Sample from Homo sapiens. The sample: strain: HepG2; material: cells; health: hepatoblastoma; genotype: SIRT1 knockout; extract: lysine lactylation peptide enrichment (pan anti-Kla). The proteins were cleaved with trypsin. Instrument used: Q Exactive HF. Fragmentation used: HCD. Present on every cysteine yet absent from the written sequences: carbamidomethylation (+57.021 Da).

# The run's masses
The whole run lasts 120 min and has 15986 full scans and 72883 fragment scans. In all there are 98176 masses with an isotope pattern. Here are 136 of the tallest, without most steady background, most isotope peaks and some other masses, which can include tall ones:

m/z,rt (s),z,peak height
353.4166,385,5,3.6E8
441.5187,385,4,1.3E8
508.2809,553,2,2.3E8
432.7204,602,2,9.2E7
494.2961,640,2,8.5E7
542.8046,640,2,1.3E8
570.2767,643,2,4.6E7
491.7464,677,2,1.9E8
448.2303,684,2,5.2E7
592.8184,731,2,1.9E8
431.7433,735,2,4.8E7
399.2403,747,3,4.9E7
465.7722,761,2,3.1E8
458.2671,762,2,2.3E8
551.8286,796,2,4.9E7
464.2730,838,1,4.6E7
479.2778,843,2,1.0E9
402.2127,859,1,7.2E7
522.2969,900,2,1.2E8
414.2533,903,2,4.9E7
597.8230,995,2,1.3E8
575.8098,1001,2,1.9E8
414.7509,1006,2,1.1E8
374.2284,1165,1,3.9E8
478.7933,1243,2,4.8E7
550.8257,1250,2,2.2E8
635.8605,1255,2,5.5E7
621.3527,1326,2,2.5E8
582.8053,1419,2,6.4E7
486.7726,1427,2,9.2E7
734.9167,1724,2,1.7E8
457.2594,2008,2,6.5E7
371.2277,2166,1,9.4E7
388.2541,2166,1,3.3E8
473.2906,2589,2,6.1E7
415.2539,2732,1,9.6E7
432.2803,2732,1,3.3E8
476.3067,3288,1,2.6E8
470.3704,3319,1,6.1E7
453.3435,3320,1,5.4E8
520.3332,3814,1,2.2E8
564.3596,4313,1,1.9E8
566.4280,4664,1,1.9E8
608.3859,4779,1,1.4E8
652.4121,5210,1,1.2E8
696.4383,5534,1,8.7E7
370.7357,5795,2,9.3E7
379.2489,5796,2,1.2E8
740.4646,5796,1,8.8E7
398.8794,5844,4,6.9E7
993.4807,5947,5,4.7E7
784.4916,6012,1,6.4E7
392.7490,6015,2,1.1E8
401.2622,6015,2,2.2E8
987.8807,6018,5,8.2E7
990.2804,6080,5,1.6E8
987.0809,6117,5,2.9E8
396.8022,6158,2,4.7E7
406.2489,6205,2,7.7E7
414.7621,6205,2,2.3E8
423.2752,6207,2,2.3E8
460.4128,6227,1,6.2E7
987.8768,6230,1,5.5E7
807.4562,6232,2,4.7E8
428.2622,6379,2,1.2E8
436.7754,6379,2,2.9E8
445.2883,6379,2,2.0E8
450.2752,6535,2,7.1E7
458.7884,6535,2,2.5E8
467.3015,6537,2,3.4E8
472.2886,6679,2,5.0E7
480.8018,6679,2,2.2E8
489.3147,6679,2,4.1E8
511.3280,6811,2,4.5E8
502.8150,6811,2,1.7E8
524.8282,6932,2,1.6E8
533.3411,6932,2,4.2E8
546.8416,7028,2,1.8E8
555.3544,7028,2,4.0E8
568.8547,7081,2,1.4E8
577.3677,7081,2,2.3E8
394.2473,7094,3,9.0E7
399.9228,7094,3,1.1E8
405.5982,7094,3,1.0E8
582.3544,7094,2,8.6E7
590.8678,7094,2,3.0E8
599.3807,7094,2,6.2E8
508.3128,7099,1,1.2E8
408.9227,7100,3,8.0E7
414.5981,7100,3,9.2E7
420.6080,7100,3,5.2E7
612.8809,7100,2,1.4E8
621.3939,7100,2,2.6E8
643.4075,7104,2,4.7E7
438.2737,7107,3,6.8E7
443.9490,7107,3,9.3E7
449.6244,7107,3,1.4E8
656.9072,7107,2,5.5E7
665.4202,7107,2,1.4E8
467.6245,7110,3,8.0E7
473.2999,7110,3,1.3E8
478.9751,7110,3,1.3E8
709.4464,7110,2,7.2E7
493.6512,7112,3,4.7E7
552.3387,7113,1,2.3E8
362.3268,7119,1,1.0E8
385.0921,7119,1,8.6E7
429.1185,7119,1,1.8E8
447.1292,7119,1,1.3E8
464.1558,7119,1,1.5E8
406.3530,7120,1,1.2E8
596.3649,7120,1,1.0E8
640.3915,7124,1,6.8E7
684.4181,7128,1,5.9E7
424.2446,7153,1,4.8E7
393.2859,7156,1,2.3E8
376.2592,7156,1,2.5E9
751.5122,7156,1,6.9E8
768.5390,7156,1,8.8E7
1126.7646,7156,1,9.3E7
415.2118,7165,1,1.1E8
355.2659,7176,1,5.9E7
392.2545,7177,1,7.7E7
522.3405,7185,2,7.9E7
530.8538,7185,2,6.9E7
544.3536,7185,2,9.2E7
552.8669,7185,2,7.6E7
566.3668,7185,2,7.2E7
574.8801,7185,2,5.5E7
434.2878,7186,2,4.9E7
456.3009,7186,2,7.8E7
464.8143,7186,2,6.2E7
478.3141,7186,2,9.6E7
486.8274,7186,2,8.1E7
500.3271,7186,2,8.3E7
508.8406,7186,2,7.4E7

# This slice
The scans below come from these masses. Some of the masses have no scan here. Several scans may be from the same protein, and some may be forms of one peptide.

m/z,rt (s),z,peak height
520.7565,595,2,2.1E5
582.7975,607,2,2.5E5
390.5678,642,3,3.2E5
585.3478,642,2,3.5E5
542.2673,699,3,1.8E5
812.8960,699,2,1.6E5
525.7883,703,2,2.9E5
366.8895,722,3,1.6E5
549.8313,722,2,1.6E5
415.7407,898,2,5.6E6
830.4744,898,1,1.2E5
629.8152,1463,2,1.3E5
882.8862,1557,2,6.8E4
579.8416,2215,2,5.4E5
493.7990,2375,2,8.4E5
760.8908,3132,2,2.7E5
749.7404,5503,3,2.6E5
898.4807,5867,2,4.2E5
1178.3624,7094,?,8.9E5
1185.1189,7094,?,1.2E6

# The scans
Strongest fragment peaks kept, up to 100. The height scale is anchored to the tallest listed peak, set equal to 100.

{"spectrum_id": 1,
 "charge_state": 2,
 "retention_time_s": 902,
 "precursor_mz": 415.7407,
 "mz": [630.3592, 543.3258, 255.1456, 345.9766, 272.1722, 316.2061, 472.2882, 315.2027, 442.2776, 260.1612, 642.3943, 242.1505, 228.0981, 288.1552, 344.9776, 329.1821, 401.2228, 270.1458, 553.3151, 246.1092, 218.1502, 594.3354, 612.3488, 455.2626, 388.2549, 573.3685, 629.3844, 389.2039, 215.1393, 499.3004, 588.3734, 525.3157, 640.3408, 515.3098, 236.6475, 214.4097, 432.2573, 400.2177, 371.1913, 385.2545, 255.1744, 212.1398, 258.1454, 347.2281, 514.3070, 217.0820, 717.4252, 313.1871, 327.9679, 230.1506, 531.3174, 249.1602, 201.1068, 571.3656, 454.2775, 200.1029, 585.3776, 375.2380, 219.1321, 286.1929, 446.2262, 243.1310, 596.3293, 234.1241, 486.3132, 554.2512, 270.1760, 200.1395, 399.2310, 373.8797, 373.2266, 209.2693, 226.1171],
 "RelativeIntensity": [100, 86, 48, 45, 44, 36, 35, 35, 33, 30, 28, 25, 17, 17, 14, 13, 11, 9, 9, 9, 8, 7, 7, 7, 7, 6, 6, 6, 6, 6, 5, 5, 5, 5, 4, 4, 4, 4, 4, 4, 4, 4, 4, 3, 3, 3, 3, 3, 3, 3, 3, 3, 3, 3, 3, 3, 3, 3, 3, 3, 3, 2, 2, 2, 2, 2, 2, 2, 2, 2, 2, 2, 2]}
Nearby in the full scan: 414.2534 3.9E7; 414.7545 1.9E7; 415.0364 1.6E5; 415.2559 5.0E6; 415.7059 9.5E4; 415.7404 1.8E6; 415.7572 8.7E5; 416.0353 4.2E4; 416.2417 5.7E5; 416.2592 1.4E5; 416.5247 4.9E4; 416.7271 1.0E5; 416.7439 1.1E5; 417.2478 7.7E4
What it could be:
  K[Lactyl]STGIPR | fairly confident
Source protein: E3 ubiquitin-protein ligase RBBP6 (RBBP6, Q7Z6E9)
Peak annotations:
228.0981,STG-H2O internal
246.1092,STG internal
255.1456,y2-NH3
260.1612,a2
270.1458,b2-H2O
272.1722,y2
288.1552,b2
371.1913,b3-H2O
385.2545,y3
389.2039,b3
442.2776,y4
446.2262,b4
525.3157,y5-H2O
543.3258,y5
612.3488,y6-H2O
630.3592,y6

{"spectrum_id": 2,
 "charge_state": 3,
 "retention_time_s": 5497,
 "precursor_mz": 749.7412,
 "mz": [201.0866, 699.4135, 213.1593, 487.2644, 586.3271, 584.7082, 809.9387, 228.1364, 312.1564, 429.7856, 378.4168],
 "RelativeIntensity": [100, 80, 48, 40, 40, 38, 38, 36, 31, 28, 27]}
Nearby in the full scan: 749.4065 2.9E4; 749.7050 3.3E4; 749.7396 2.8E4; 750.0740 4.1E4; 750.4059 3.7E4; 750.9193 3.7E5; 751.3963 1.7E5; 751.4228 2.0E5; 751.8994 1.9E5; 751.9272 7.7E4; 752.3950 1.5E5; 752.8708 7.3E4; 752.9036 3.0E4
What it could be:
  AEVQK[Lactyl]LQMEAPHIIVGTPGR with an M+1 precursor | tentative
Source protein: Eukaryotic initiation factor 4A-I (EIF4A1, P60842), if the peptide is right
Peak annotations:
201.0866,b2
213.1593,IV internal
487.2644,y5
586.3271,y6
699.4135,y7
809.9387,y15 2+

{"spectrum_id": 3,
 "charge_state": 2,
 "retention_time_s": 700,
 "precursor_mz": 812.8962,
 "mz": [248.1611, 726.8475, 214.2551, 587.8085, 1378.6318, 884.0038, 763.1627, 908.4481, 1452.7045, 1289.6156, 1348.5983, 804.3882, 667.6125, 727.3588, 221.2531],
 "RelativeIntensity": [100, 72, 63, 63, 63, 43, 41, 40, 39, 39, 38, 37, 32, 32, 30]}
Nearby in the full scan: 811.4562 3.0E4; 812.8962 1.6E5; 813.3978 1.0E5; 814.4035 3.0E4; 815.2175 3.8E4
What it could be:
  ATYDTK[Lactyl]RPNEETK | tentative
Source protein: E3 ubiquitin-protein ligase RBBP6 (RBBP6, Q7Z6E9), if the peptide is right
Peak annotations:
248.1611,y2
587.8085,y9 2+
726.8475,y11 2+
804.3882,parent-NH3 2+
908.4481,b7
1289.6156,y10
1452.7045,y11

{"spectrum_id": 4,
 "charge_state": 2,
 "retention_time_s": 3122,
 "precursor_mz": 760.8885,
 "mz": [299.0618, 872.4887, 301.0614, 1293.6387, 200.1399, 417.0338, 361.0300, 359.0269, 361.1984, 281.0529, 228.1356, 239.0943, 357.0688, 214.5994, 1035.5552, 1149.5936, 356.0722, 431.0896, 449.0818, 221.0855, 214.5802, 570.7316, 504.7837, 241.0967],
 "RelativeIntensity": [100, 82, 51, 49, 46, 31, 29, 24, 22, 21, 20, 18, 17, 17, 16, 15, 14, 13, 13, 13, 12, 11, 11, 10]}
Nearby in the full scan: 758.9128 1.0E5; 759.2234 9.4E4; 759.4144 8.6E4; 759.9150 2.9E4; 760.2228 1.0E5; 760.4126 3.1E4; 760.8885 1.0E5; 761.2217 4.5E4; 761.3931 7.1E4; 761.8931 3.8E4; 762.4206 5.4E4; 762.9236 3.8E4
What it could be:
  NIGSNYPEK[Lactyl]LSAR | doubtful
Source protein: E3 ubiquitin-protein ligase RBBP6 (RBBP6, Q7Z6E9), if the peptide is right
Peak annotations:
200.1399,a2
228.1356,b2
872.4887,y7
1035.5552,y8
1149.5936,y9
1293.6387,y11

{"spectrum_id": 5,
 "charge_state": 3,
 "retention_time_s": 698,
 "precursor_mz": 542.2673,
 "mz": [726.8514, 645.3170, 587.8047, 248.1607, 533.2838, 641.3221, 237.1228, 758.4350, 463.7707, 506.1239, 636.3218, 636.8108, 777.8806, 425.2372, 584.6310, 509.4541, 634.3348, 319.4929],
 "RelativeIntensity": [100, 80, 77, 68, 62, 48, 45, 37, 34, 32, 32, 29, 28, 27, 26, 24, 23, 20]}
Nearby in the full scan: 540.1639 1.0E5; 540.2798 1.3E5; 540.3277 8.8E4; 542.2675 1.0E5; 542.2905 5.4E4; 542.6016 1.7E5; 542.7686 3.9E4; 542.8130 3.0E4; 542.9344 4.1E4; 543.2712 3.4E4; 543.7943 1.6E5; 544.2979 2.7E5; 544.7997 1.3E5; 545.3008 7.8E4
What it could be:
  ATYDTK[Lactyl]RPNEETK | doubtful
Source protein: E3 ubiquitin-protein ligase RBBP6 (RBBP6, Q7Z6E9), if the peptide is right
Peak annotations:
248.1607,y2
587.8047,y9 2+
636.3218,y10-H2O 2+
636.8108,y10-NH3 2+
645.3170,y10 2+
726.8514,y11 2+

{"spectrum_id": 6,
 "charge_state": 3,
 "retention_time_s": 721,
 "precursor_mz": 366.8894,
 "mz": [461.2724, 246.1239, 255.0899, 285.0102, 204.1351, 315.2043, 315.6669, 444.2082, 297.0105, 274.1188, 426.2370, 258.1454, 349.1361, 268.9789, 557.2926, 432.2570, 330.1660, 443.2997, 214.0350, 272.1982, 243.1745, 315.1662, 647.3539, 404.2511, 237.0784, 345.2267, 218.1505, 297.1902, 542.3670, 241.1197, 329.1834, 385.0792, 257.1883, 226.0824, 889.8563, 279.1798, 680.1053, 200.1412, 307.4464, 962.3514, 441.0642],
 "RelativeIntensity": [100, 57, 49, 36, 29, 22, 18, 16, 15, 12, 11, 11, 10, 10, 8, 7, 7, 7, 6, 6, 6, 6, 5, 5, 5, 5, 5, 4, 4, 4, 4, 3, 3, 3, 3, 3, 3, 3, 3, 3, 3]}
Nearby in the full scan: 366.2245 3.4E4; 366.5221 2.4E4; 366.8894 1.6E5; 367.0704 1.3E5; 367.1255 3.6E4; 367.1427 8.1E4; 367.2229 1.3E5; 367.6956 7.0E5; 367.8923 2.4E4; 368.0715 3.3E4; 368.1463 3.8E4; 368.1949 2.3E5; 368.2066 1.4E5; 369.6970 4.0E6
What it could be:
  K[Lactyl]ENIVKPAK | tentative
Source protein: E3 ubiquitin-protein ligase RBBP6 (RBBP6, Q7Z6E9), if the peptide is right
Peak annotations:
200.1412,y2-H2O
218.1505,y2
297.1902,y3-H2O
315.2043,y3
330.1660,b2
432.2570,b7-H2O 2+
443.2997,y4
444.2082,b3
542.3670,y5
557.2926,b4

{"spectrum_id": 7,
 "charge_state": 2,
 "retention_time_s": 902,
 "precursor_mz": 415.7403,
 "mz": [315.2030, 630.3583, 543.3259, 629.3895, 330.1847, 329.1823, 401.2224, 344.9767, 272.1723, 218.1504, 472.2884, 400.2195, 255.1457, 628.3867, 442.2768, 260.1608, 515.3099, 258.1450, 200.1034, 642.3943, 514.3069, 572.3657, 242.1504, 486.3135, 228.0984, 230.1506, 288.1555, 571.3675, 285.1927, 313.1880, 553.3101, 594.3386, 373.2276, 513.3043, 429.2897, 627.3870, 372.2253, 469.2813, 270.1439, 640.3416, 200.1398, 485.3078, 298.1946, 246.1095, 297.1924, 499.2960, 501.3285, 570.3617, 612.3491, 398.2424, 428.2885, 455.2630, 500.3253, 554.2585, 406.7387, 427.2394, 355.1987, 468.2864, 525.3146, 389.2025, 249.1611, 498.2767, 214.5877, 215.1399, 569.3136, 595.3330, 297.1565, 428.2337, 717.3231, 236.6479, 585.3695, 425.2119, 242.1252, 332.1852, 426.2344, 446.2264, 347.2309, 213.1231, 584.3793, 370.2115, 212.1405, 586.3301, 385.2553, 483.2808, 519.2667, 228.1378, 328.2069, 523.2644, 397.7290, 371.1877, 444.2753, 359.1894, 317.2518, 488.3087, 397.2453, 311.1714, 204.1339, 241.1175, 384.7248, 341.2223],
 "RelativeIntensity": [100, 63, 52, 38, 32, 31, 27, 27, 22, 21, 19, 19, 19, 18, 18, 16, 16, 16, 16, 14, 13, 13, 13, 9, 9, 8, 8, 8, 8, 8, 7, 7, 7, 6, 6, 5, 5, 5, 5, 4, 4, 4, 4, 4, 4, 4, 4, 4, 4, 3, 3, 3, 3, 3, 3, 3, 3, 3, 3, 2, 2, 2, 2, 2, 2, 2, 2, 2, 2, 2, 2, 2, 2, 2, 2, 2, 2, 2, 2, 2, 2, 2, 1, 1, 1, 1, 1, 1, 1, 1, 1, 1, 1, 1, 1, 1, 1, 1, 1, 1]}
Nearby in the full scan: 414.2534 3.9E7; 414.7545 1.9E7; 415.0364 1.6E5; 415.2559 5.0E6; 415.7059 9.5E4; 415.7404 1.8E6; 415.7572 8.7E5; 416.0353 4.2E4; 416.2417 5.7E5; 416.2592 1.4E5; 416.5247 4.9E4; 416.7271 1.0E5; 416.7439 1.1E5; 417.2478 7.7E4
The same precursor as scan 1 and at about the same time. Shared peaks include scan 1's b2, b3, b4, y2, y3, y4, y5 and y6.
What it could be:
  K[Lactyl]STGIPR | fairly confident
Source protein: E3 ubiquitin-protein ligase RBBP6 (RBBP6, Q7Z6E9)
Peak annotations:
228.0984,STG-H2O internal
246.1095,STG internal
255.1457,y2-NH3
260.1608,a2
270.1439,b2-H2O
272.1723,y2
288.1555,b2
385.2553,y3
389.2025,b3
406.7387,parent-H2O 2+
442.2768,y4
446.2264,b4
525.3146,y5-H2O
543.3259,y5
612.3491,y6-H2O
630.3583,y6

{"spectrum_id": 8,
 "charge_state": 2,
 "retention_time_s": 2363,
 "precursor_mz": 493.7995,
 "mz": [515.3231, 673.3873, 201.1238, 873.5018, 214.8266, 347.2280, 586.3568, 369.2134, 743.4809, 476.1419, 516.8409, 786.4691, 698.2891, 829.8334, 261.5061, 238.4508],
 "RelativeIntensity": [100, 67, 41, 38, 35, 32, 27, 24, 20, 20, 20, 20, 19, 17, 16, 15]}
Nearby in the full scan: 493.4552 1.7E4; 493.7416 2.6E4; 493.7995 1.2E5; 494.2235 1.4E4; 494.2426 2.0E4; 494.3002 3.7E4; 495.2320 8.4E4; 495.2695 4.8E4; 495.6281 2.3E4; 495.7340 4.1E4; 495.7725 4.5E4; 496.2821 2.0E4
What it could be:
  ISLSAPAK[Lactyl]K | fairly confident
  ISLSAPAKK[Lactyl] | doubtful
The site of the modification is ambiguous.
Source protein: E3 ubiquitin-protein ligase RBBP6 (RBBP6, Q7Z6E9)
Peak annotations (best match):
201.1238,b2
347.2280,y2
369.2134,PAK[Lactyl] internal
515.3231,y4
586.3568,y5
673.3873,y6
786.4691,y7
873.5018,y8

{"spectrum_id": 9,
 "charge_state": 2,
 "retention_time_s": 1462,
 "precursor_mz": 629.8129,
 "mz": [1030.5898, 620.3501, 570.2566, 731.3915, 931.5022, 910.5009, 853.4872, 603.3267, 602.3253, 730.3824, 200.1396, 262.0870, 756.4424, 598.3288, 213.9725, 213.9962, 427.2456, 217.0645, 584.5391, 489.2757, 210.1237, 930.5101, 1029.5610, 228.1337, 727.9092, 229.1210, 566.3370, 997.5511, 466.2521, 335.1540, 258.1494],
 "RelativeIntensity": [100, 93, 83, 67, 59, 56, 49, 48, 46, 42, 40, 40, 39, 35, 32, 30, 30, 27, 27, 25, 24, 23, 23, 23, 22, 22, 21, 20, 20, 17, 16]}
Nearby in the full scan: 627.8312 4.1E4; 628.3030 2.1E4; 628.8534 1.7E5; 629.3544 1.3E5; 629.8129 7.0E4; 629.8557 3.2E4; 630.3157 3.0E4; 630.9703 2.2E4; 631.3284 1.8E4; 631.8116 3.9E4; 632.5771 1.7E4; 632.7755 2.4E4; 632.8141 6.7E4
What it could be:
  M[Oxidation]NSGPPGLGGK[Lactyl]R | doubtful
Source protein: Ribosome biogenesis regulatory protein homolog (RRS1, Q15050), if the peptide is right
Peak annotations:
228.1337,GLG internal
262.0870,b2
427.2456,y8 2+
489.2757,y4
756.4424,y7
853.4872,y8
910.5009,y9
997.5511,y10

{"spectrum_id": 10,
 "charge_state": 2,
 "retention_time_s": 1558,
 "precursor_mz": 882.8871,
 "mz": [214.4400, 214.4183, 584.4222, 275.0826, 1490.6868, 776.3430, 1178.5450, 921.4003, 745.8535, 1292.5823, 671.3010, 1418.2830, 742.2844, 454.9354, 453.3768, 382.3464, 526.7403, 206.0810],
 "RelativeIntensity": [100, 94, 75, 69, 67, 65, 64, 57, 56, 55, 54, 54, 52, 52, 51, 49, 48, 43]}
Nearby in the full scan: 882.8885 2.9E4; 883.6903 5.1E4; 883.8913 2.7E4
What it could be:
  NCPTNGDK[Lactyl]NFESGPR | doubtful
Source protein: E3 ubiquitin-protein ligase RBBP6 (RBBP6, Q7Z6E9), if the peptide is right
Peak annotations:
275.0826,b2
745.8535,y13 2+
1178.5450,y10
1292.5823,y11
1490.6868,y13

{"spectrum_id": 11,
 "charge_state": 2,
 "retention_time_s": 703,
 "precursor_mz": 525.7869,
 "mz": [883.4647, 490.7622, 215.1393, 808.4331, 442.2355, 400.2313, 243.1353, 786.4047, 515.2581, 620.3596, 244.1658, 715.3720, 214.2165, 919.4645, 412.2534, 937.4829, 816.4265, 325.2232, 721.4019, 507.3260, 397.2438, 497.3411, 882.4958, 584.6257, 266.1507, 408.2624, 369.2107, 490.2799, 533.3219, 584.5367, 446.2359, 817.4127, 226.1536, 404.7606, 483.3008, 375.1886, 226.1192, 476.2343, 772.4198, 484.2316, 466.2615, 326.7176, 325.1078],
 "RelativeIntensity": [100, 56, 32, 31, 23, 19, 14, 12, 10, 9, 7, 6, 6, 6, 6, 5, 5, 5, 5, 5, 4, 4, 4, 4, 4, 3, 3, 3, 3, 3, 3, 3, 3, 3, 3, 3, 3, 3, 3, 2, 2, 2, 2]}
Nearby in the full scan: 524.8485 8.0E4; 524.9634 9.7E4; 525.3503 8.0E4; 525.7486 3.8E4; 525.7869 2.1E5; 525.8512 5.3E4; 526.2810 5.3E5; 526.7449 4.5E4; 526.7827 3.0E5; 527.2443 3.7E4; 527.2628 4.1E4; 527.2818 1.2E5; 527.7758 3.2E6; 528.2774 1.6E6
What it could be:
  LESTSSK[Lactyl]VK | leaning
  LESTSSKVK[Lactyl] | doubtful
The site of the modification is ambiguous.
Source protein: E3 ubiquitin-protein ligase RBBP6 (RBBP6, Q7Z6E9)
Peak annotations (best match):
215.1393,a2
243.1353,b2
476.2343,TSSK[Lactyl] internal
533.3219,y4
620.3596,y5
721.4019,y6
808.4331,y7
919.4645,y8-H2O
937.4829,y8

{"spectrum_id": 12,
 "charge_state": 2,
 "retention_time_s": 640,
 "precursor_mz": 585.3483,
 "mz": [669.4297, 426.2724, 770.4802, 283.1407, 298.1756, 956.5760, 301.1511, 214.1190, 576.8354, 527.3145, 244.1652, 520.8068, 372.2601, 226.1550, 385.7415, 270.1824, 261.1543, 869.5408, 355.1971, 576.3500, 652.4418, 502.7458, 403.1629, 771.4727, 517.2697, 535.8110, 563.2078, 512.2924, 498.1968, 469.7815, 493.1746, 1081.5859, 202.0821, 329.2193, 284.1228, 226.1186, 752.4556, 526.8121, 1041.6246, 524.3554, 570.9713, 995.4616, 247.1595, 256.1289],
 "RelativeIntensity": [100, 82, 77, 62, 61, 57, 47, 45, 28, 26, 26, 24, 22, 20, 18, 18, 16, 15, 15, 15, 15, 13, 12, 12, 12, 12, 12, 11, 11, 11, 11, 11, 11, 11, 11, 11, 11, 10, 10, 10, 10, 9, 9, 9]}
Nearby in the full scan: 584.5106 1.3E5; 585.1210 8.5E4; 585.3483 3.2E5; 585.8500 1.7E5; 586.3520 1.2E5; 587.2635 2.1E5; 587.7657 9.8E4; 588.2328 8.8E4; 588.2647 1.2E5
What it could be:
  VNSVTPK[Lactyl]KPK | fairly confident
Source protein: Zinc finger protein 280C (ZNF280C, Q8ND82)
Peak annotations:
202.0821,NS internal
214.1190,b2
226.1550,y2-H2O
244.1652,y2
270.1824,PK[Lactyl]-CO internal
283.1407,b3-H2O
284.1228,b3-NH3
298.1756,PK[Lactyl] internal
301.1511,b3
329.2193,K[Lactyl]K internal
372.2601,y3
385.7415,y6 2+
426.2724,y7-H2O 2+
469.7815,y8-H2O 2+
512.2924,b9 2+
526.8121,y9-H2O 2+
527.3145,TPK[Lactyl]K internal
535.8110,y9 2+
576.3500,parent-H2O 2+
576.8354,parent-NH3 2+
669.4297,y5
752.4556,y6-H2O
770.4802,y6
869.5408,y7
956.5760,y8

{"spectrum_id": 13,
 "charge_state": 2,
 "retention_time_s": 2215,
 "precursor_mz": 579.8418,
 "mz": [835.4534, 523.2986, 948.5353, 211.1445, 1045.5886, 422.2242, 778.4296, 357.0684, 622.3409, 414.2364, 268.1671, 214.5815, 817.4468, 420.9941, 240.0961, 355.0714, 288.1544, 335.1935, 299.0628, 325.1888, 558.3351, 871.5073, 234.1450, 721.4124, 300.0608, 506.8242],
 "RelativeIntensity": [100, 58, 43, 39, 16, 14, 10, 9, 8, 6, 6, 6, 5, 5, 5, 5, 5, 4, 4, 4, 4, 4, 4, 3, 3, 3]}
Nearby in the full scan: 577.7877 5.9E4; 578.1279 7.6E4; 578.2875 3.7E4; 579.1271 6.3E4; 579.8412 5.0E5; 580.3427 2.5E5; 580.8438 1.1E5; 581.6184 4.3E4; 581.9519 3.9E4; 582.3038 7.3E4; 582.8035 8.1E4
What it could be:
  IPIGGVK[Lactyl]STSK | fairly confident
Source protein: E3 ubiquitin-protein ligase RBBP6 (RBBP6, Q7Z6E9)
Peak annotations:
211.1445,b2
234.1450,y2
268.1671,PIG internal
288.1544,K[Lactyl]S internal
325.1888,PIGG internal
335.1935,y3
414.2364,GGVK[Lactyl] internal
422.2242,y4
523.2986,y10 2+
622.3409,y5
721.4124,y6
778.4296,y7
817.4468,y8-H2O
835.4534,y8
948.5353,y9
1045.5886,y10

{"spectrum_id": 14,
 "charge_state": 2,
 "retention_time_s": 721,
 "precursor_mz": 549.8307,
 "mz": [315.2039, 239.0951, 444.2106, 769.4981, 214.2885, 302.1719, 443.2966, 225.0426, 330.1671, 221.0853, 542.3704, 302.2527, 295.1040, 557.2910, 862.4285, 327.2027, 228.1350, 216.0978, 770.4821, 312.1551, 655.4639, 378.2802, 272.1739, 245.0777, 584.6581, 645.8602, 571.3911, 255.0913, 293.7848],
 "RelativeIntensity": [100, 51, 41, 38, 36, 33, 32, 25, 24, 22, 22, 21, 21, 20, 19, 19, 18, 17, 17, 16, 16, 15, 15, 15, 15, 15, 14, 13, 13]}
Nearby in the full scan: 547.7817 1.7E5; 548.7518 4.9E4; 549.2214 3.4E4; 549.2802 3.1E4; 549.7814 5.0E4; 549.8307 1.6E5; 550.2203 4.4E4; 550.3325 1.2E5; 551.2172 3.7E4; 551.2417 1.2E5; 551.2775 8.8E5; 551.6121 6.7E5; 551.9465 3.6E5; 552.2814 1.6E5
What it could be:
  K[Lactyl]ENIVKPAK | fairly confident
Source protein: E3 ubiquitin-protein ligase RBBP6 (RBBP6, Q7Z6E9)
Peak annotations:
228.1350,NI internal
302.1719,a2
312.1551,b2-H2O
315.2039,y3
327.2027,NIV internal
330.1671,b2
443.2966,y4
444.2106,b3
542.3704,y5
557.2910,b4
769.4981,y7

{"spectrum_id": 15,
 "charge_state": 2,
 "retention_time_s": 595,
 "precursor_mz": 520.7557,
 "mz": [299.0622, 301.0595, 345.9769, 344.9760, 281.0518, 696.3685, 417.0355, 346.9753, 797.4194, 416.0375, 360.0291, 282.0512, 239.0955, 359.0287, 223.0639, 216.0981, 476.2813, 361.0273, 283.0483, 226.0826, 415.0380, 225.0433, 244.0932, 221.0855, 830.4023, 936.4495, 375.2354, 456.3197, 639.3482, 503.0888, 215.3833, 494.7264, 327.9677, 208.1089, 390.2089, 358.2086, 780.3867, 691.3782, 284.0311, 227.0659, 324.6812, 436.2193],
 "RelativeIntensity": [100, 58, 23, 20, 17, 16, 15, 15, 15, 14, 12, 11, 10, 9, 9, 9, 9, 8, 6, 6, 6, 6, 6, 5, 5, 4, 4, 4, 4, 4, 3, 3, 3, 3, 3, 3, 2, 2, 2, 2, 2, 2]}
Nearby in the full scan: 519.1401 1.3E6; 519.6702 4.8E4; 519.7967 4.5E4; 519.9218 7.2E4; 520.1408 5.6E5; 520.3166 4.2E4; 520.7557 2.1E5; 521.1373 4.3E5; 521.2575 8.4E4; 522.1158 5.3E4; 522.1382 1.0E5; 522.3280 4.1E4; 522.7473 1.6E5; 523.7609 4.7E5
What it could be:
  NETGYTK[Lactyl]R | fairly confident
Source protein: E3 ubiquitin-protein ligase RBBP6 (RBBP6, Q7Z6E9)
Peak annotations:
216.0981,a2
226.0826,b2-H2O
227.0659,b2-NH3
244.0932,b2
358.2086,y2-NH3
375.2354,y2
390.2089,y6-H2O 2+
476.2813,y3
639.3482,y4
696.3685,y5
780.3867,y6-NH3
797.4194,y6

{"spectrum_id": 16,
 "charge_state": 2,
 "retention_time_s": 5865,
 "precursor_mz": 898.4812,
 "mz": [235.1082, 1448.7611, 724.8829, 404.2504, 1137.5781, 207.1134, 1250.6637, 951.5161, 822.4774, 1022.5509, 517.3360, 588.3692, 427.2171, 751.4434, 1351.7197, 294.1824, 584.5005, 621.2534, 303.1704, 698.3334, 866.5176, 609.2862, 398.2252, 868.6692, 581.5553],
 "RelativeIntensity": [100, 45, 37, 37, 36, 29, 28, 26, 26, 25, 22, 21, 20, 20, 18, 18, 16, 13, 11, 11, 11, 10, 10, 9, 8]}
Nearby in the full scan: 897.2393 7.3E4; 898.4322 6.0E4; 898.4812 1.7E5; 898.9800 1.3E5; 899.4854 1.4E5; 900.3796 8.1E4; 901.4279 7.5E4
What it could be:
  YAIPTIDAEAYAIGK[Lactyl]K | fairly confident
Source protein: E3 ubiquitin-protein ligase RBBP6 (RBBP6, Q7Z6E9)
Peak annotations:
207.1134,a2
235.1082,b2
404.2504,y3
427.2171,PTID internal
517.3360,y4
588.3692,y5
724.8829,y13 2+
751.4434,y6
822.4774,y7
951.5161,y8
1022.5509,y9
1137.5781,y10
1250.6637,y11
1351.7197,y12
1448.7611,y13

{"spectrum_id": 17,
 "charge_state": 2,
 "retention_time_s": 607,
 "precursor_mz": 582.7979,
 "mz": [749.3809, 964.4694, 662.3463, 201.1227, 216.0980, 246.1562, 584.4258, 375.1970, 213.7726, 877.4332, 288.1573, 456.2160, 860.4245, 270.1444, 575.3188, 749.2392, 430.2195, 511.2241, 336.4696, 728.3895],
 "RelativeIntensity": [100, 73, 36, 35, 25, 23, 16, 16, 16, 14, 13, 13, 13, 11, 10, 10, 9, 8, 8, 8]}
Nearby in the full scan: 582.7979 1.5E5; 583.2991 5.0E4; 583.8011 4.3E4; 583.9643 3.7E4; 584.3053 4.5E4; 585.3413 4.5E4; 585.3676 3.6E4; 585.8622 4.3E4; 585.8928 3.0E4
What it could be:
  SLSQSSK[Lactyl]EAR | fairly confident
Source protein: E3 ubiquitin-protein ligase RBBP6 (RBBP6, Q7Z6E9)
Peak annotations:
201.1227,b2
216.0980,SQ internal
246.1562,y2
270.1444,b3-H2O
288.1573,b3
375.1970,y3
430.2195,y7-H2O 2+
575.3188,y4
662.3463,y5
749.3809,y6
860.4245,y7-NH3
877.4332,y7
964.4694,y8

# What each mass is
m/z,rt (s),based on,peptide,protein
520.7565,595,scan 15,NETGYTK[Lactyl]R,RBBP6
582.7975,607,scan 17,SLSQSSK[Lactyl]EAR,RBBP6
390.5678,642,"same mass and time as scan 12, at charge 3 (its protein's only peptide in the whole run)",VNSVTPK[Lactyl]KPK,ZNF280C (rests on one peptide)
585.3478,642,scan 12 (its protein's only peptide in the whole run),VNSVTPK[Lactyl]KPK,ZNF280C (rests on one peptide)
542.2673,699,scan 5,ATYDTK[Lactyl]RPNEETK (only a guess),"RBBP6, if the peptide is right"
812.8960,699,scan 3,ATYDTK[Lactyl]RPNEETK (only a guess),"RBBP6, if the peptide is right"
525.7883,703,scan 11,LESTSSK[Lactyl]VK (site uncertain),RBBP6
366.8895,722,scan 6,K[Lactyl]ENIVKPAK (only a guess),"RBBP6, if the peptide is right"
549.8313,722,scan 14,K[Lactyl]ENIVKPAK,RBBP6
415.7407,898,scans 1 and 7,K[Lactyl]STGIPR,RBBP6
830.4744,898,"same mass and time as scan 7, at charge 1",K[Lactyl]STGIPR,RBBP6
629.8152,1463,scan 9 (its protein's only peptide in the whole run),M[Oxidation]NSGPPGLGGK[Lactyl]R (only a guess),"RRS1, if the peptide is right (rests on one peptide)"
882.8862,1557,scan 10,NCPTNGDK[Lactyl]NFESGPR (only a guess),"RBBP6, if the peptide is right"
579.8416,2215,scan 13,IPIGGVK[Lactyl]STSK,RBBP6
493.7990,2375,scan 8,ISLSAPAK[Lactyl]K (site uncertain),RBBP6
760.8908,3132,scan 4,NIGSNYPEK[Lactyl]LSAR (only a guess),"RBBP6, if the peptide is right"
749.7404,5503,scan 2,AEVQK[Lactyl]LQMEAPHIIVGTPGR with an M+1 precursor (only a guess),"EIF4A1, if the peptide is right"
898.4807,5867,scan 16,YAIPTIDAEAYAIGK[Lactyl]K,RBBP6
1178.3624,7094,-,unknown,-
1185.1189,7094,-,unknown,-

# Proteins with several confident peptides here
- Scans 1, 7, 8, 11, 13, 14, 15, 16 and 17: 8 peptides of E3 ubiquitin-protein ligase RBBP6 (RBBP6, Q7Z6E9). These scans cover residues 75-85, 190-196, 218-233, 324-331, 1031-1039, 1200-1208, 1235-1243 and 1442-1451 of its 1792 residues. Scans 3, 4, 5, 6 and 10 may belong here too.